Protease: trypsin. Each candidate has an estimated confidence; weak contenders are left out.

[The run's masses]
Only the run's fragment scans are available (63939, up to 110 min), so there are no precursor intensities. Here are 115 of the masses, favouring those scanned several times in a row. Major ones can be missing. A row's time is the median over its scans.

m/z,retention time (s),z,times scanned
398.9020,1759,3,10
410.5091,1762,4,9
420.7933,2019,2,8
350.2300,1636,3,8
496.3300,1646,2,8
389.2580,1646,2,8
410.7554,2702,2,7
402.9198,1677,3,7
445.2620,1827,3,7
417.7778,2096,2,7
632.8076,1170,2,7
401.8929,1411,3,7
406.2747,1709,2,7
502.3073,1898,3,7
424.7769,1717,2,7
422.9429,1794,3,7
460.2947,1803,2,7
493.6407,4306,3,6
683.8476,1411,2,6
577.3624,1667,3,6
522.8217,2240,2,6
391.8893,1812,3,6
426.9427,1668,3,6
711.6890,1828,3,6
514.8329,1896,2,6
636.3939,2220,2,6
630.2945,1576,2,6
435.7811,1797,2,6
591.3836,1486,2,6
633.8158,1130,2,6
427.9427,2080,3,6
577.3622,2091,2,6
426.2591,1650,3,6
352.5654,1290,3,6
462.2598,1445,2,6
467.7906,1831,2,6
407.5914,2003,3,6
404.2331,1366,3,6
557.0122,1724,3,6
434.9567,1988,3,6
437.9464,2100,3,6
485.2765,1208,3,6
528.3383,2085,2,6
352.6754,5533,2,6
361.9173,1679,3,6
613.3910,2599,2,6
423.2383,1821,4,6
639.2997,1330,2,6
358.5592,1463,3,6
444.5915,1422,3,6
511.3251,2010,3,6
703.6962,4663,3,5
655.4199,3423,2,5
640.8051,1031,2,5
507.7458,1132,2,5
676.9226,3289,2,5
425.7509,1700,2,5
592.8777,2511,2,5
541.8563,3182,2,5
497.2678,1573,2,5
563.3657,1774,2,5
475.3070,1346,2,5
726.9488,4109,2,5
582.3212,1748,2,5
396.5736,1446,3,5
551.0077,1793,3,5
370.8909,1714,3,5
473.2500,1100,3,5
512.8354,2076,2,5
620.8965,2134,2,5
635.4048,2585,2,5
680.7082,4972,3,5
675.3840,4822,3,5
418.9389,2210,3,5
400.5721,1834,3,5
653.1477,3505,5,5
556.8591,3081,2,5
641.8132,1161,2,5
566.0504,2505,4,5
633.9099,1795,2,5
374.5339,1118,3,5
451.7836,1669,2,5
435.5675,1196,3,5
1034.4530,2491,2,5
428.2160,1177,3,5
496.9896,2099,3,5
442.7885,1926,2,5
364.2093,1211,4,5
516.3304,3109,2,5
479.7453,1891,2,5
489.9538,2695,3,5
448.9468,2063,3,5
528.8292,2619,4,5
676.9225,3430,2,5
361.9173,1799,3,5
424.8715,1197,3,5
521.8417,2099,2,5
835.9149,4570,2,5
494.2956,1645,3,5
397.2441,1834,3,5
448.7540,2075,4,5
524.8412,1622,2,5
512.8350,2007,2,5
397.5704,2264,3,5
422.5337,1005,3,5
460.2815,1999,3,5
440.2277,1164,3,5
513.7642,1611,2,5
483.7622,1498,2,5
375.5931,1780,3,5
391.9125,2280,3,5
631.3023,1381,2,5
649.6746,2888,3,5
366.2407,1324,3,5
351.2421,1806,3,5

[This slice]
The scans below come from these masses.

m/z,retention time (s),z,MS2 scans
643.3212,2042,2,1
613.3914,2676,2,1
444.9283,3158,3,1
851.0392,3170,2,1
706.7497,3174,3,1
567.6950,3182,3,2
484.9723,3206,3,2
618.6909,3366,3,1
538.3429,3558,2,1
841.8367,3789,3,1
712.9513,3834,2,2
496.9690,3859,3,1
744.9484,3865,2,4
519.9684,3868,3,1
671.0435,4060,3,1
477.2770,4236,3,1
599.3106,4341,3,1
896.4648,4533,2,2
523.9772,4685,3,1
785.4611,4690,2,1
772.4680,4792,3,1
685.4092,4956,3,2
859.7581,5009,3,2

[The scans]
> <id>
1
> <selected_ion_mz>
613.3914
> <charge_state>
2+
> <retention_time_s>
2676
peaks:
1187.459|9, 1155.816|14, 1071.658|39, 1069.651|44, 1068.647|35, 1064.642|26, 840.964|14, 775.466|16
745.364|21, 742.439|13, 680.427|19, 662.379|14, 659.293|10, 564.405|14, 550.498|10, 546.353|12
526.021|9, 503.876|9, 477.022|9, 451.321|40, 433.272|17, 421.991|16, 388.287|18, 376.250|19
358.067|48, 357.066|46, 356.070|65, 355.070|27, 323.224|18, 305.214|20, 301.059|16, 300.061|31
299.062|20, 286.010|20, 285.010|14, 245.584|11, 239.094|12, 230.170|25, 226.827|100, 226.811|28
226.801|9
Putative IDs: no confident match

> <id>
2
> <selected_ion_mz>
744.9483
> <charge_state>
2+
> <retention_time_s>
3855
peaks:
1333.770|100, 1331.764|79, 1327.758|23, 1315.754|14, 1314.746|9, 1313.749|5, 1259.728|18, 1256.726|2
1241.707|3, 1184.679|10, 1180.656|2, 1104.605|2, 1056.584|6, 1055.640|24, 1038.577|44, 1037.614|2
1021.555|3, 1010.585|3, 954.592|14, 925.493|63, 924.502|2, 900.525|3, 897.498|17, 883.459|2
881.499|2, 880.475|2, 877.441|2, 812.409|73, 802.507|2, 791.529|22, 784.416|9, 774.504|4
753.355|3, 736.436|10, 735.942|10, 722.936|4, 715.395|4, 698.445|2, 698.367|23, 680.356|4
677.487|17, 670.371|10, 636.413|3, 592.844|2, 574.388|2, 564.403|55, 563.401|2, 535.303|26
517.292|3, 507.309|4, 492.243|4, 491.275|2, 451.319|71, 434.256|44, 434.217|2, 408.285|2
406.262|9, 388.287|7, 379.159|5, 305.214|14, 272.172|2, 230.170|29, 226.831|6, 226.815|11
Putative IDs:
  (+304.21)-ETYNILK(+304.21) [confident, 99%]
What each peak is: 305.214 = intact tag; 379.159 = int. TYN; 406.262 = a1; 434.256 = b1; 451.319 = y1; 492.243 = int. TYNI; 507.309 = a2; 517.292 = b2-H2O; 535.303 = b2; 564.403 = y2; 670.371 = a3; 677.487 = y3; 680.356 = b3-H2O; 698.367 = b3; 735.942 = p-H2O++; 736.436 = p-NH3++; 774.504 = y4-NH3; 784.416 = a4; 791.529 = y4; 812.409 = b4; 897.498 = a5; 925.493 = b5; 954.592 = y5; 1010.585 = a6; 1021.555 = b6-NH3; 1038.577 = b6; 1055.640 = y6

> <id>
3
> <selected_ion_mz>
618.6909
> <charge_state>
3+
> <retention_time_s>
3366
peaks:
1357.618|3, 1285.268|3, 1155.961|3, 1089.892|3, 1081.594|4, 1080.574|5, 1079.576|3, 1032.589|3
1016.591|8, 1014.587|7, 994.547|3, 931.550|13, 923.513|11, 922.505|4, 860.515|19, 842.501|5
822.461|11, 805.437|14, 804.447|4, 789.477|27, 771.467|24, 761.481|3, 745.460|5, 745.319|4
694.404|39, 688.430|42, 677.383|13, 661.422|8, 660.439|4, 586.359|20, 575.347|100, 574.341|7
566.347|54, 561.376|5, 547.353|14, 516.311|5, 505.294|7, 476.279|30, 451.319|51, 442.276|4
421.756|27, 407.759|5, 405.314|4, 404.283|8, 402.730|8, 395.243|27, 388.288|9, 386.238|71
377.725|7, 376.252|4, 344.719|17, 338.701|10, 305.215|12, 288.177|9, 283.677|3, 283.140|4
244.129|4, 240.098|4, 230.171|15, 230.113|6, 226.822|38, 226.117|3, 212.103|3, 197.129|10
Putative IDs:
  (+304.21)-GNVLTAATQQDK(+304.21) [confident, 99%]
What each peak is: 212.103 = int. TQ-H2O; 226.117 = int. TAA-H2O; 230.113 = int. TQ; 244.129 = int. TAA; 283.677 = y2++; 305.215 = intact tag; 338.701 = y3-H2O++; 402.730 = y4-H2O++; 451.319 = y1; 476.279 = b2; 547.353 = a3; 566.347 = y2; 575.347 = b3; 660.439 = a4; 677.383 = y3-NH3; 688.430 = b4; 694.404 = y3; 761.481 = a5; 771.467 = b5-H2O; 789.477 = b5; 804.447 = y4-H2O; 805.437 = y4-NH3; 822.461 = y4; 842.501 = b6-H2O; 860.515 = b6; 923.513 = y5; 931.550 = b7; 994.547 = y6; 1014.587 = b8-H2O

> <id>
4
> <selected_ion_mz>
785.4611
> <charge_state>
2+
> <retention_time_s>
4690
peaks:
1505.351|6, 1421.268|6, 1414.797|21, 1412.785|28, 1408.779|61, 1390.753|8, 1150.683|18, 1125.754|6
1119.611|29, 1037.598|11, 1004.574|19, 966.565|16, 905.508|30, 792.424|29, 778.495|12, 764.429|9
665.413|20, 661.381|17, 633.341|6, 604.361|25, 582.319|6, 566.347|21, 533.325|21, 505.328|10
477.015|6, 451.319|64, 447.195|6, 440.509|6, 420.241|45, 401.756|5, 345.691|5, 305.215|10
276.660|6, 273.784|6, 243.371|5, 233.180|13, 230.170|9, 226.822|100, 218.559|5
Putative IDs:
  (+304.21)-DLAGMLVDK(+304.21) [confident, 99%]
What each peak is: 305.215 = intact tag; 420.241 = b1; 451.319 = y1; 505.328 = a2; 533.325 = b2; 566.347 = y2; 604.361 = b3; 661.381 = b4; 665.413 = y3; 764.429 = a5; 778.495 = y4; 792.424 = b5; 905.508 = b6; 966.565 = y6; 1004.574 = b7; 1037.598 = y7; 1119.611 = b8; 1150.683 = y8

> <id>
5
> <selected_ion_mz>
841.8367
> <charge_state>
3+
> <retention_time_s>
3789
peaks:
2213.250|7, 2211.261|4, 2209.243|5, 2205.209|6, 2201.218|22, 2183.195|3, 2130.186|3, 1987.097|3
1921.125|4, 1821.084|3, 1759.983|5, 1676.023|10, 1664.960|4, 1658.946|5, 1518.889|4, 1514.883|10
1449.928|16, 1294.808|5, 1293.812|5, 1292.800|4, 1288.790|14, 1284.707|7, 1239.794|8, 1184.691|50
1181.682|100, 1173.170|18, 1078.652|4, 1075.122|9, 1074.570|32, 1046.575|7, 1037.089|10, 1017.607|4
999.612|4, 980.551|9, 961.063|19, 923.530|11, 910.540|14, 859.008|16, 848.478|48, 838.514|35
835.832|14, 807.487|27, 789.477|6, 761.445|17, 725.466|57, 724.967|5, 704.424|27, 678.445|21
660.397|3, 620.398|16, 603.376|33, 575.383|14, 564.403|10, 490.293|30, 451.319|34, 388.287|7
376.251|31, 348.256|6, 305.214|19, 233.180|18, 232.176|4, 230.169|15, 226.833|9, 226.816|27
Putative IDs:
  (+304.21)-ANITGSPEPLK(+304.21)ENLK(+304.21) [confident, 99%]
What each peak is: 305.214 = intact tag; 348.256 = a1; 376.251 = b1; 451.319 = y1; 490.293 = b2; 564.403 = y2; 575.383 = a3; 603.376 = b3; 620.398 = y5++; 678.445 = y3; 704.424 = b4; 725.466 = y7++; 761.445 = b5; 789.477 = y4-H2O; 807.487 = y4; 835.832 = p-H2O+++; 838.514 = y9++; 848.478 = b6; 859.008 = b11++; 910.540 = y11++; 923.530 = b12++; 961.063 = y12++; 980.551 = b13++; 999.612 = int. PLK(+304.21)ENL; 1017.607 = y13++; 1037.089 = b14++; 1046.575 = a8; 1074.570 = b8; 1239.794 = y5; 1284.707 = b10; 1449.928 = y7; 1676.023 = y9; 1921.125 = y12

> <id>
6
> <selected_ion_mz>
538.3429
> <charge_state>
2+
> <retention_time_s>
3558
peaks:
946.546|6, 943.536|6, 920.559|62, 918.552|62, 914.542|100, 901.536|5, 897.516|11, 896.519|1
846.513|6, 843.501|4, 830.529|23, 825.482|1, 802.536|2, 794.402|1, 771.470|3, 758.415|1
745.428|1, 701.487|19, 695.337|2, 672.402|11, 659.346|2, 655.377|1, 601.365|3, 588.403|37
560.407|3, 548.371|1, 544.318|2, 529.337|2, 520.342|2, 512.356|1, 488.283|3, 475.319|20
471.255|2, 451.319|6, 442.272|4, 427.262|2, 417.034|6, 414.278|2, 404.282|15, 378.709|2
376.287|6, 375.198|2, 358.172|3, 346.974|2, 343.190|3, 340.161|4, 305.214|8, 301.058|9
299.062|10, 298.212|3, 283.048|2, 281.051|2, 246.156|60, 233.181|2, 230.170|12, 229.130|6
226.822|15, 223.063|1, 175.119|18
Putative IDs:
  (+304.21)-VALIEAR [confident, 99%]
What each peak is: 175.119 = y1; 229.130 = y2-NH3; 246.156 = y2; 298.212 = int. ALI; 305.214 = intact tag; 358.172 = y3-NH3; 375.198 = y3; 376.287 = a1; 404.282 = b1; 471.255 = y4-NH3; 475.319 = b2; 488.283 = y4; 529.337 = p-H2O++; 560.407 = a3; 588.403 = b3; 601.365 = y5; 655.377 = y6-NH3; 672.402 = y6; 701.487 = b4; 802.536 = a5; 830.529 = b5

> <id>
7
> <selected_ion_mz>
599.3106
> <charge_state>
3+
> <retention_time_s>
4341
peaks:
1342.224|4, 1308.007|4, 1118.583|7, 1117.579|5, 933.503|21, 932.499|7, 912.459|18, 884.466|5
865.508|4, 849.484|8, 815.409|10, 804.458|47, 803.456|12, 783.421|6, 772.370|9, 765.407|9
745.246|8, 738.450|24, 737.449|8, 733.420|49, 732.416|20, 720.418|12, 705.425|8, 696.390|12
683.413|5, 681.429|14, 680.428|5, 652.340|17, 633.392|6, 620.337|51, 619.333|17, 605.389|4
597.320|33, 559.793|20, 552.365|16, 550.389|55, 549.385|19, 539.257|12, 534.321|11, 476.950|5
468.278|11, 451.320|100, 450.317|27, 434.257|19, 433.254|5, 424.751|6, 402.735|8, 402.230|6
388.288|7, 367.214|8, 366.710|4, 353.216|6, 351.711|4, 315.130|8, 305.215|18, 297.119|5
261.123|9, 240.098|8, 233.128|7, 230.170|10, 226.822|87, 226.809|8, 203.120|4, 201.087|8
Putative IDs:
  (+304.21)-YEVSTPYLSW(+3.99)SR [unlikely, 35%]
What each peak is: 261.123 = y4-H2O++; 305.215 = intact tag; 468.278 = b1; 539.257 = y4; 597.320 = b2; 652.340 = y5; 696.390 = b3; 765.407 = b4-H2O; 783.421 = b4; 815.409 = y6; 884.466 = b5; 912.459 = y7

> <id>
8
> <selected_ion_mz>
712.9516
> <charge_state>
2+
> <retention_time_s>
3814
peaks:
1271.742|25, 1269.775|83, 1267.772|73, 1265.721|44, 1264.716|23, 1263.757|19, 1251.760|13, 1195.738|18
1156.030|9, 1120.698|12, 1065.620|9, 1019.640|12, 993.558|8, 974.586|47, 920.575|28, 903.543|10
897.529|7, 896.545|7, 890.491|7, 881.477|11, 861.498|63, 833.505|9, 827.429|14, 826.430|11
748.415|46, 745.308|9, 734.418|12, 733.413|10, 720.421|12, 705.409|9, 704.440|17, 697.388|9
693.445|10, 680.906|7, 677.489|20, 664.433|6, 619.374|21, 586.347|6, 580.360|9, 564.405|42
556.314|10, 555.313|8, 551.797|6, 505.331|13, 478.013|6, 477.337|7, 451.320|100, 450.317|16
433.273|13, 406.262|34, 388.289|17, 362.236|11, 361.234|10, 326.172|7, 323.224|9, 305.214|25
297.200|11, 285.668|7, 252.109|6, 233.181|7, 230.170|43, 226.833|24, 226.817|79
Putative IDs:
  (+304.21)-TVNELIK(+304.21) [confident, 99%]
What each peak is: 305.214 = intact tag; 406.262 = b1; 451.320 = y1; 477.337 = a2; 505.331 = b2; 564.405 = y2; 619.374 = b3; 677.489 = y3; 704.440 = p-NH3++; 720.421 = a4; 748.415 = b4; 833.505 = a5; 861.498 = b5; 903.543 = y5-NH3; 920.575 = y5; 974.586 = b6; 1019.640 = y6

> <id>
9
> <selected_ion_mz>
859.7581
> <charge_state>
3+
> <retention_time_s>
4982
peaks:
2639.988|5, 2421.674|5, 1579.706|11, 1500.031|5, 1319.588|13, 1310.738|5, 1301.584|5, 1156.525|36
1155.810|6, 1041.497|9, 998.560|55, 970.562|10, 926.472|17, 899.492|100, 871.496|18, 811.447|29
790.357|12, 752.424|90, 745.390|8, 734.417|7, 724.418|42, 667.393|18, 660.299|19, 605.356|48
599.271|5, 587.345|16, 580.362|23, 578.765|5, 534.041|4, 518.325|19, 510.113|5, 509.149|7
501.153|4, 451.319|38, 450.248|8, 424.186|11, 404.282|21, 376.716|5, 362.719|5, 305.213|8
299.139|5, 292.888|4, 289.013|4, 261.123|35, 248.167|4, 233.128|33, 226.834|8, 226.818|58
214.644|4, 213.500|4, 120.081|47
Putative IDs:
  (+304.21)-VNSFFVPYYN(+0.98)DDSGSEK(+304.21) [confident, 99%]
What each peak is: 120.081 = F immonium; 233.128 = int. PY-CO; 261.123 = int. PY; 305.213 = intact tag; 404.282 = b1; 424.186 = int. PYY; 451.319 = y1; 509.149 = int. YN(+0.98)DD; 518.325 = b2; 578.765 = y8++; 580.362 = y2; 587.345 = b3-H2O; 605.356 = b3; 660.299 = y9++; 667.393 = y3; 724.418 = y4; 734.417 = b4-H2O; 752.424 = b4; 790.357 = y11++; 811.447 = y5; 871.496 = a5; 899.492 = b5; 926.472 = y6; 970.562 = a6; 998.560 = b6; 1041.497 = y7; 1156.525 = y8; 1301.584 = y9-H2O; 1319.588 = y9; 1579.706 = y11

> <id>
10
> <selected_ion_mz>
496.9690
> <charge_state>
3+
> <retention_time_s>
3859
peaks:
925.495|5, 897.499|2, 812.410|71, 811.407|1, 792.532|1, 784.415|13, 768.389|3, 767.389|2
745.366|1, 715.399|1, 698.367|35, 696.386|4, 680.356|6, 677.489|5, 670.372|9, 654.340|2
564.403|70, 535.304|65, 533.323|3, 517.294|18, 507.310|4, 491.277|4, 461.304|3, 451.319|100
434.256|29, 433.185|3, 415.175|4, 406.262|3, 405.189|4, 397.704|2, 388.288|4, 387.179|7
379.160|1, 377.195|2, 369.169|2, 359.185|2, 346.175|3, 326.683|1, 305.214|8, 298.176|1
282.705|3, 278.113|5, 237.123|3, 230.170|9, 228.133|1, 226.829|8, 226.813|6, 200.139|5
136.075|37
The same neutral mass as scan 2, in a different charge state and at about the same time. Shared peaks include that scan's b1, b2, b3, b4, b5, y1, y2 and y3.
Putative IDs:
  (+304.21)-ETYNILK(+304.21) [confident, 98%]
What each peak is: 136.075 = Y immonium; 200.139 = int. NI-CO; 228.133 = int. NI; 278.113 = int. YN; 282.705 = y2++; 305.214 = intact tag; 379.160 = int. TYN; 406.262 = a1; 434.256 = b1; 451.319 = y1; 507.310 = a2; 517.294 = b2-H2O; 535.304 = b2; 564.403 = y2; 670.372 = a3; 677.489 = y3; 680.356 = b3-H2O; 698.367 = b3; 784.415 = a4; 812.410 = b4; 897.499 = a5; 925.495 = b5

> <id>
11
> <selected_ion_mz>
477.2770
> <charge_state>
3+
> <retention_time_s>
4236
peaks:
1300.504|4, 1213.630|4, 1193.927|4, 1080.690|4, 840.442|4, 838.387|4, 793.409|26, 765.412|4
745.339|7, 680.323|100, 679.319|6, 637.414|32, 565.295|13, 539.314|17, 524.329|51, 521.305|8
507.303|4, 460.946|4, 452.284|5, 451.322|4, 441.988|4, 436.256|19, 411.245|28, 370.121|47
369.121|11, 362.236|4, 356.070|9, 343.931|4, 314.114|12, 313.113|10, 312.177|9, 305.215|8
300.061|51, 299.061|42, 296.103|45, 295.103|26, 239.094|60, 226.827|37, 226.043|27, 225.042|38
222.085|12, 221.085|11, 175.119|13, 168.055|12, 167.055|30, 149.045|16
Putative IDs:
  (+304.21)-MEDILLVHR [confident, 99%]
What each peak is: 175.119 = y1; 305.215 = intact tag; 312.177 = y2; 411.245 = y3; 436.256 = b1; 507.303 = y4-NH3; 524.329 = y4; 565.295 = b2; 637.414 = y5; 680.323 = b3; 765.412 = a4; 793.409 = b4

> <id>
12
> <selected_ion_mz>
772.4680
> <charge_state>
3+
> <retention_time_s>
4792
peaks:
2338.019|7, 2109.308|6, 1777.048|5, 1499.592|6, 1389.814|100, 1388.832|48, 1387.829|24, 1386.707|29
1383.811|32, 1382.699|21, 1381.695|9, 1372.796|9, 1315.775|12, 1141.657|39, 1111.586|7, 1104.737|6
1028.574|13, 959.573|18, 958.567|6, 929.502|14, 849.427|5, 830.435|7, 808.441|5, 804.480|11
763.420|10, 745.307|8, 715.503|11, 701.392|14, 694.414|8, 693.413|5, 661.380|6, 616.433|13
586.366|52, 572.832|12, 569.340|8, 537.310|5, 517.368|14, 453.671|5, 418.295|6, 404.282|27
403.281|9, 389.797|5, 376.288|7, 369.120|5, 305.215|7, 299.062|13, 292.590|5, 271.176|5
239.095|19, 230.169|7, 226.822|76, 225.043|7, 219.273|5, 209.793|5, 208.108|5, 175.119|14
Putative IDs: no confident match
A peptide near this m/z would explain some peaks: (+304.21)-VLVVEDNALLR (2+), giving 175.119 = y1; 517.368 = b2; 586.366 = y5; 616.433 = b3; 701.392 = y6; 715.503 = b4; 830.435 = y7; 929.502 = y8; 959.573 = b6; 1028.574 = y9; 1141.657 = y10

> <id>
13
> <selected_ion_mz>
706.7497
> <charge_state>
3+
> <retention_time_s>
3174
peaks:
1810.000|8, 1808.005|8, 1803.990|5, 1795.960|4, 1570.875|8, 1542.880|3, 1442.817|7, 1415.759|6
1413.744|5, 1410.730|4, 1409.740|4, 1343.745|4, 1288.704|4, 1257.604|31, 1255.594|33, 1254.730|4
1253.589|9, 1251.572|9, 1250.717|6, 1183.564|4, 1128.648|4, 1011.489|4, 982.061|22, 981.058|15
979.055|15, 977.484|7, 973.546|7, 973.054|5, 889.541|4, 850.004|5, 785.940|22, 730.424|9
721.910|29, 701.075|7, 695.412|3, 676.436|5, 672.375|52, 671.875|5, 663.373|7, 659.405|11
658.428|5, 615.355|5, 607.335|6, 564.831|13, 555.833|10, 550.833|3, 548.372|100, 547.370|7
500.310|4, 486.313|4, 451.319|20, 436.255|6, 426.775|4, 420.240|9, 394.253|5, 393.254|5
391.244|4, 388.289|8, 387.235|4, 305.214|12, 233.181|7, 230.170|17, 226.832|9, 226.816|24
Putative IDs:
  (+304.21)-DK(+304.21)FETNVQPK(+304.21) [confident, 99%]
What each peak is: 305.214 = intact tag; 420.240 = b1; 426.775 = b2++; 451.319 = y1; 500.310 = b3++; 548.372 = y2; 564.831 = b4++; 615.355 = b5++; 659.405 = y3-NH3; 663.373 = b6-H2O++; 672.375 = b6++; 676.436 = y3; 701.075 = p-NH3+++; 721.910 = b7++; 785.940 = b8++; 850.004 = y9++; 889.541 = y5; 1128.648 = b4; 1343.745 = b6; 1442.817 = b7; 1542.880 = a8; 1570.875 = b8

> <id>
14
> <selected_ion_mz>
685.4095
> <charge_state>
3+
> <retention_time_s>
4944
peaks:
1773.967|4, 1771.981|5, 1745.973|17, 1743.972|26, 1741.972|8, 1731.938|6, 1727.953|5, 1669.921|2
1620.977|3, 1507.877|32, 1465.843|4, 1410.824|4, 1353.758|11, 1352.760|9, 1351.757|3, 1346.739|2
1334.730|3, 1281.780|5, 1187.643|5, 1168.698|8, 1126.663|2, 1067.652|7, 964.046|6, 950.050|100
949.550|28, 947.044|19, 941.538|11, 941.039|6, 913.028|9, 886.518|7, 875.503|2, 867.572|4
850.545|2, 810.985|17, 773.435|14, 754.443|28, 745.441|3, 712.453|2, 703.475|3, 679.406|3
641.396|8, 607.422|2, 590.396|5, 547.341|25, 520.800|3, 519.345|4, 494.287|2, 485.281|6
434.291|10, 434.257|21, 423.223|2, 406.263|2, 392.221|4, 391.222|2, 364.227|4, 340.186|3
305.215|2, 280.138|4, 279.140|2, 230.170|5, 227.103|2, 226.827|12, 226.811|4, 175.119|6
Putative IDs:
  (+304.21)-ELPELTAEFIK(+304.21)R [confident, 99%]
What each peak is: 175.119 = y1; 305.215 = intact tag; 340.186 = int. LPE; 406.263 = a1; 434.257 = b1; 434.291 = y4++; 519.345 = a2; 547.341 = b2; 590.396 = y2-NH3; 607.422 = y2; 641.396 = y8++; 679.406 = p-H2O+++; 703.475 = y3-NH3; 745.441 = y10-H2O++; 754.443 = y10++; 773.435 = b4; 810.985 = y11++; 850.545 = y4-NH3; 867.572 = y4; 886.518 = b5; 1067.652 = y6; 1168.698 = y7; 1187.643 = b8; 1281.780 = y8; 1410.824 = y9; 1507.877 = y10

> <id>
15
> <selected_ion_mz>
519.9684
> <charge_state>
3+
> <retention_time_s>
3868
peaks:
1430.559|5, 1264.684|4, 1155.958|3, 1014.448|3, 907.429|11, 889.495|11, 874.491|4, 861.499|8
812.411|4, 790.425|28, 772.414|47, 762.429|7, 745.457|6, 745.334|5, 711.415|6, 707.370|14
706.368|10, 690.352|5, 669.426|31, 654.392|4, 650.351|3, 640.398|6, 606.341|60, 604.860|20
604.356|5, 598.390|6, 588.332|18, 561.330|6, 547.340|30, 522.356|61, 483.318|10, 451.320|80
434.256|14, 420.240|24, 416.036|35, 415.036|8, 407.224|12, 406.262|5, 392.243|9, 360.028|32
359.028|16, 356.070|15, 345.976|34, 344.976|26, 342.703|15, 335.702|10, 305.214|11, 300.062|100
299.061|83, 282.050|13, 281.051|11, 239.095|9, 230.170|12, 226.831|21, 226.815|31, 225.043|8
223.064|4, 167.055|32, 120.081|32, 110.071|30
Putative IDs:
  (+304.21)-EIHEFFK(+304.21) [confident, 99%]
What each peak is: 110.071 = H immonium; 120.081 = F immonium; 305.214 = intact tag; 342.703 = b3++; 406.262 = a1; 407.224 = b4++; 434.256 = b1; 451.320 = y1; 547.340 = b2; 598.390 = y2; 745.457 = y3; 874.491 = y4

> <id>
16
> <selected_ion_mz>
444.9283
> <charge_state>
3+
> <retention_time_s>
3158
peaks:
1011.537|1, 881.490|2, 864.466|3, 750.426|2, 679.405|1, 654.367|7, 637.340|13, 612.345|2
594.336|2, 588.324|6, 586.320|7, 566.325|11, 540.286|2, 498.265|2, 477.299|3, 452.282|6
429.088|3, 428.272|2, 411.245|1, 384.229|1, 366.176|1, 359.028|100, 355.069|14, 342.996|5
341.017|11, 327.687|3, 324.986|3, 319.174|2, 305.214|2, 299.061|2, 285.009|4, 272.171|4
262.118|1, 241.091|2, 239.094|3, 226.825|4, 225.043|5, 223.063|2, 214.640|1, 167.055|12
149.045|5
Putative IDs:
  (+304.21)-FNLPERPR [confident, 99%]
What each peak is: 214.640 = y3++; 272.171 = y2; 305.214 = intact tag; 319.174 = y5-NH3++; 327.687 = y5++; 384.229 = y6++; 411.245 = y3-NH3; 428.272 = y3; 452.282 = b1; 540.286 = y4-NH3; 566.325 = b2; 637.340 = y5-NH3; 654.367 = y5; 679.405 = b3; 750.426 = y6-NH3; 864.466 = y7-NH3; 881.490 = y7

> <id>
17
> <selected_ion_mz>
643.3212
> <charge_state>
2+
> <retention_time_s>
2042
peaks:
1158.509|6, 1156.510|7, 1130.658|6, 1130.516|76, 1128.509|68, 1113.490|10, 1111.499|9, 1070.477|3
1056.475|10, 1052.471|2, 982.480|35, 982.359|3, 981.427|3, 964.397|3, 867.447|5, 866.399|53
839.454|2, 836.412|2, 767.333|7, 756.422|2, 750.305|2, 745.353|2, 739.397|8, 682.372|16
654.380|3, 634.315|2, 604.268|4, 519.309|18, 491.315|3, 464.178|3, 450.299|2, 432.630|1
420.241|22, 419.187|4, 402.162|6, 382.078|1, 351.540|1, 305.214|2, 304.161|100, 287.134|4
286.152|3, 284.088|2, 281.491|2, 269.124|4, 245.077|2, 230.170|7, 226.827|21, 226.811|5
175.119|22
Putative IDs:
  (+304.21)-DVYGQDER [confident, 99%]
What each peak is: 175.119 = y1; 245.077 = int. DE; 286.152 = y2-H2O; 287.134 = y2-NH3; 304.161 = y2; 305.214 = intact tag; 402.162 = y3-NH3; 419.187 = y3; 420.241 = b1; 464.178 = int. YGQD; 491.315 = a2; 519.309 = b2; 604.268 = y5; 634.315 = p-H2O++; 654.380 = a3; 682.372 = b3; 739.397 = b4; 750.305 = y6-NH3; 767.333 = y6; 839.454 = a5; 866.399 = y7; 867.447 = b5; 982.480 = b6

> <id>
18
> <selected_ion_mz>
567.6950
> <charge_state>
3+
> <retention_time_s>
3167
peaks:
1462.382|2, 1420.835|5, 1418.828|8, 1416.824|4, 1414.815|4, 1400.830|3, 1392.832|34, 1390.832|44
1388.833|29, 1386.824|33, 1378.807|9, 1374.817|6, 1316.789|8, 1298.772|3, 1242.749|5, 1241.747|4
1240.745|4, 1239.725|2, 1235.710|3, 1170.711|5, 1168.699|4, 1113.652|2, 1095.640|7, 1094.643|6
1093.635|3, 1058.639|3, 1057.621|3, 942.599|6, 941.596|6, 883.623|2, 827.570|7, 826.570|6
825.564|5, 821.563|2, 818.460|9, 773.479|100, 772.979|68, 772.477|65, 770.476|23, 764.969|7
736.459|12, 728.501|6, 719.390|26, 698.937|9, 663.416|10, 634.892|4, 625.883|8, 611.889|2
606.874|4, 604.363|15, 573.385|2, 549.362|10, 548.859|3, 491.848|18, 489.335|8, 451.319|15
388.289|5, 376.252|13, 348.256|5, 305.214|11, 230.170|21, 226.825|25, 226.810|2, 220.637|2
Putative IDs:
  (+304.21)-ALDDVK(+304.21)K(+304.21) [confident, 99%]
What each peak is: 305.214 = intact tag; 348.256 = a1; 376.252 = b1; 451.319 = y1; 489.335 = b2; 491.848 = y3++; 549.362 = y4++; 604.363 = b3; 606.874 = y5++; 625.883 = b6++; 663.416 = y6++; 719.390 = b4; 818.460 = b5; 883.623 = y2

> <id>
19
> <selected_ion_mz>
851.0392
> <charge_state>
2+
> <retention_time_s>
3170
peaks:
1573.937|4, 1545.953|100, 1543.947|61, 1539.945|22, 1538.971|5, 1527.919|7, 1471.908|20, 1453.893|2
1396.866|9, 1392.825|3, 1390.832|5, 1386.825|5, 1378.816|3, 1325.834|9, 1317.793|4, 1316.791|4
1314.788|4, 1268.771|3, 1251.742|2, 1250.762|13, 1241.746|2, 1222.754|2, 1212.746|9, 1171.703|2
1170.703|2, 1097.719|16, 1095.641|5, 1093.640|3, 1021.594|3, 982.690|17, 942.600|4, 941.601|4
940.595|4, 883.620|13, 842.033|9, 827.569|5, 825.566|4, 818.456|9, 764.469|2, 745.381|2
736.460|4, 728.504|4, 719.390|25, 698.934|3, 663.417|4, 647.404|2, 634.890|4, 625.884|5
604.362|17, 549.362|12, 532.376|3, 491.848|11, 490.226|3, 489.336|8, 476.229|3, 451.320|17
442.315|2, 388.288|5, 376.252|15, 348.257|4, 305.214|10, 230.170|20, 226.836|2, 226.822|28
Same neutral mass as scan 18, at another charge and at about the same time. Recurring here: scan 18's b3, b4, b5, b6++, y1, y2, y4++ and y6++.
Putative IDs:
  (+304.21)-ALDDVK(+304.21)K(+304.21) [confident, 99%]
What each peak is: 305.214 = intact tag; 348.257 = a1; 376.252 = b1; 451.320 = y1; 489.336 = b2; 549.362 = y4++; 604.362 = b3; 625.884 = b6++; 647.404 = int. DVK(+304.21); 663.417 = y6++; 719.390 = b4; 818.456 = b5; 842.033 = p-H2O++; 883.620 = y2; 982.690 = y3; 1097.719 = y4; 1212.746 = y5; 1250.762 = b6; 1325.834 = y6

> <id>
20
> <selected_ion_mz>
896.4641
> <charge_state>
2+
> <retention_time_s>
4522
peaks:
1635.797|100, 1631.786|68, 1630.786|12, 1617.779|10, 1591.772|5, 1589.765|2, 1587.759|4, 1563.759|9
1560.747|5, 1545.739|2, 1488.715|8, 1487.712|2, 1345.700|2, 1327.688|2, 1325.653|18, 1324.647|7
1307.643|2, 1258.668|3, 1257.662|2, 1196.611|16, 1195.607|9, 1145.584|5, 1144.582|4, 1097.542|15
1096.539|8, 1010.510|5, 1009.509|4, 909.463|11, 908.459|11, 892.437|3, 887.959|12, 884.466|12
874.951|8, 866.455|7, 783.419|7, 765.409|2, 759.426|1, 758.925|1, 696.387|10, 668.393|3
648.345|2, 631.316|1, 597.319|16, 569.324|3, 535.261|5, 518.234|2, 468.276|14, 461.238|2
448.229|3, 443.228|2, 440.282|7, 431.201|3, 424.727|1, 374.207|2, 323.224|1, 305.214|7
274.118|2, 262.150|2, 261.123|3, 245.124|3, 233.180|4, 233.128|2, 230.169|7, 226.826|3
Putative IDs:
  (+304.21)-YEVSTPYLSWSR [confident, 99%]
What each peak is: 245.124 = y2-NH3; 262.150 = y2; 305.214 = intact tag; 374.207 = int. PYL; 431.201 = y3-NH3; 440.282 = a1; 448.229 = y3; 461.238 = int. PYLS; 468.276 = b1; 518.234 = y4-NH3; 535.261 = y4; 569.324 = a2; 597.319 = b2; 631.316 = y5-NH3; 648.345 = y5; 668.393 = a3; 696.387 = b3; 765.409 = b4-H2O; 783.419 = b4; 866.455 = b5-H2O; 884.466 = b5; 908.459 = y7; 909.463 = y7 isotope; 1009.509 = y8; 1096.539 = y9; 1144.582 = b7; 1145.584 = b7 isotope; 1195.607 = y10; 1257.662 = b8; 1324.647 = y11

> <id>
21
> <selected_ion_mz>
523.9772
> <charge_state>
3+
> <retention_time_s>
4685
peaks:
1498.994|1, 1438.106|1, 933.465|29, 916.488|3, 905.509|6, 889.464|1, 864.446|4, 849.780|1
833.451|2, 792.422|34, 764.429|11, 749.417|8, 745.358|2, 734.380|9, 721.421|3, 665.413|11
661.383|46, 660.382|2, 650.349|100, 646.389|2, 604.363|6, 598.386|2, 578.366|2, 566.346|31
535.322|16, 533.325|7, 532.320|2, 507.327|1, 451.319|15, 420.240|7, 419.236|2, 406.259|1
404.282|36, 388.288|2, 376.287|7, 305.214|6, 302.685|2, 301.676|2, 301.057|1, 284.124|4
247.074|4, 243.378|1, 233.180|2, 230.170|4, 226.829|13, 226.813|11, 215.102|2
Same neutral mass as scan 4, at another charge and at about the same time. Recurring here: scan 4's b2, b3, b4, b5, b6, y1, y2 and y3.
Putative IDs:
  (+304.21)-DLAGMLVDK(+304.21) [confident, 99%]
What each peak is: 305.214 = intact tag; 420.240 = b1; 451.319 = y1; 533.325 = b2; 566.346 = y2; 604.363 = b3; 661.383 = b4; 665.413 = y3; 764.429 = a5; 792.422 = b5; 905.509 = b6

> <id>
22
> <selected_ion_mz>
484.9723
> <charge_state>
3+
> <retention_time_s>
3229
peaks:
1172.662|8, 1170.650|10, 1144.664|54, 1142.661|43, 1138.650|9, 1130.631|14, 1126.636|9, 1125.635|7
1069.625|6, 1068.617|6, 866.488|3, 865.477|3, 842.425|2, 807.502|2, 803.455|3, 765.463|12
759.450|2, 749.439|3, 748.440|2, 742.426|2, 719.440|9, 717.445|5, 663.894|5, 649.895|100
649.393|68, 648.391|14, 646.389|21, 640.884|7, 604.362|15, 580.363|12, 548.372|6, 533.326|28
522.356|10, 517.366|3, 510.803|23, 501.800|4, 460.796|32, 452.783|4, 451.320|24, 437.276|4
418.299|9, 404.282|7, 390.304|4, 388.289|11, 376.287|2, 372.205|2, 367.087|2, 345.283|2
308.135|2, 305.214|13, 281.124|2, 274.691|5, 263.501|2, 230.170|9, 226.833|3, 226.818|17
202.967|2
Putative IDs:
  (+304.21)-IDALREK(+304.21) [probable, 85%]
What each peak is: 305.214 = intact tag; 390.304 = a1; 418.299 = b1; 437.276 = b5++; 451.320 = y1; 460.796 = y5++; 501.800 = b6++; 533.326 = b2; 580.363 = y2; 604.362 = b3; 717.445 = b4; 719.440 = y3-NH3

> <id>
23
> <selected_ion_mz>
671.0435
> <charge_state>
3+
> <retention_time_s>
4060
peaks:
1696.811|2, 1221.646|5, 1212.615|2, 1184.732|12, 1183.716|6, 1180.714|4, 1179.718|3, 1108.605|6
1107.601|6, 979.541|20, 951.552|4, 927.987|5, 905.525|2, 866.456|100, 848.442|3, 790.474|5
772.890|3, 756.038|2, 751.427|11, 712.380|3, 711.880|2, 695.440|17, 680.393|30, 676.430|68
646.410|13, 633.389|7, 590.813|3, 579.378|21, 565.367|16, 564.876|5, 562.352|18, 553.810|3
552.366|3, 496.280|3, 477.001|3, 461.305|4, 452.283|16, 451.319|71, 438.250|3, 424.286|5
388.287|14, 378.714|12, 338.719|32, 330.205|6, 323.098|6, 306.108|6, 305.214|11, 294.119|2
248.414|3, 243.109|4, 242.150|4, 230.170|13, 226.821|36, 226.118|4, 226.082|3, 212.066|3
Putative IDs:
  (+304.21)-FLDADIQNNPQK(+304.21) [confident, 99%]
What each peak is: 226.118 = int. PQ; 242.150 = int. IQ; 243.109 = int. QN; 305.214 = intact tag; 330.205 = y3-NH3++; 338.719 = y3++; 424.286 = a1; 451.319 = y1; 452.283 = b1; 562.352 = y2-NH3; 565.367 = b2; 579.378 = y2; 676.430 = y3; 680.393 = b3; 751.427 = b4; 790.474 = y4; 848.442 = b5-H2O; 866.456 = b5; 951.552 = a6; 979.541 = b6; 1107.601 = b7; 1108.605 = b7 isotope; 1221.646 = b8

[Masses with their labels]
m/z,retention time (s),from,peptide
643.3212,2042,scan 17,(+304.21)-DVYGQDER
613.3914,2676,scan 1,unknown
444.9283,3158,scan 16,(+304.21)-FNLPERPR
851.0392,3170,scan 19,(+304.21)-ALDDVK(+304.21)K(+304.21)
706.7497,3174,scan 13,(+304.21)-DK(+304.21)FETNVQPK(+304.21)
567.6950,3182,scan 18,(+304.21)-ALDDVK(+304.21)K(+304.21)
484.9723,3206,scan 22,(+304.21)-IDALREK(+304.21)
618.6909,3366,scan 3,(+304.21)-GNVLTAATQQDK(+304.21)
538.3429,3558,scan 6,(+304.21)-VALIEAR
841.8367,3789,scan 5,(+304.21)-ANITGSPEPLK(+304.21)ENLK(+304.21)
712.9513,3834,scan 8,(+304.21)-TVNELIK(+304.21)
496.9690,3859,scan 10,(+304.21)-ETYNILK(+304.21)
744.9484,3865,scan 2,(+304.21)-ETYNILK(+304.21)
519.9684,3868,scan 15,(+304.21)-EIHEFFK(+304.21)
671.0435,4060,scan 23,(+304.21)-FLDADIQNNPQK(+304.21)
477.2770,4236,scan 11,(+304.21)-MEDILLVHR
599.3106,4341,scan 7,(+304.21)-YEVSTPYLSW(+3.99)SR (only a guess)
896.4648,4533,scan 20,(+304.21)-YEVSTPYLSWSR
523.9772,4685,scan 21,(+304.21)-DLAGMLVDK(+304.21)
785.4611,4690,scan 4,(+304.21)-DLAGMLVDK(+304.21)
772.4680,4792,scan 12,unknown
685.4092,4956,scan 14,(+304.21)-ELPELTAEFIK(+304.21)R
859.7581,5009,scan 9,(+304.21)-VNSFFVPYYN(+0.98)DDSGSEK(+304.21)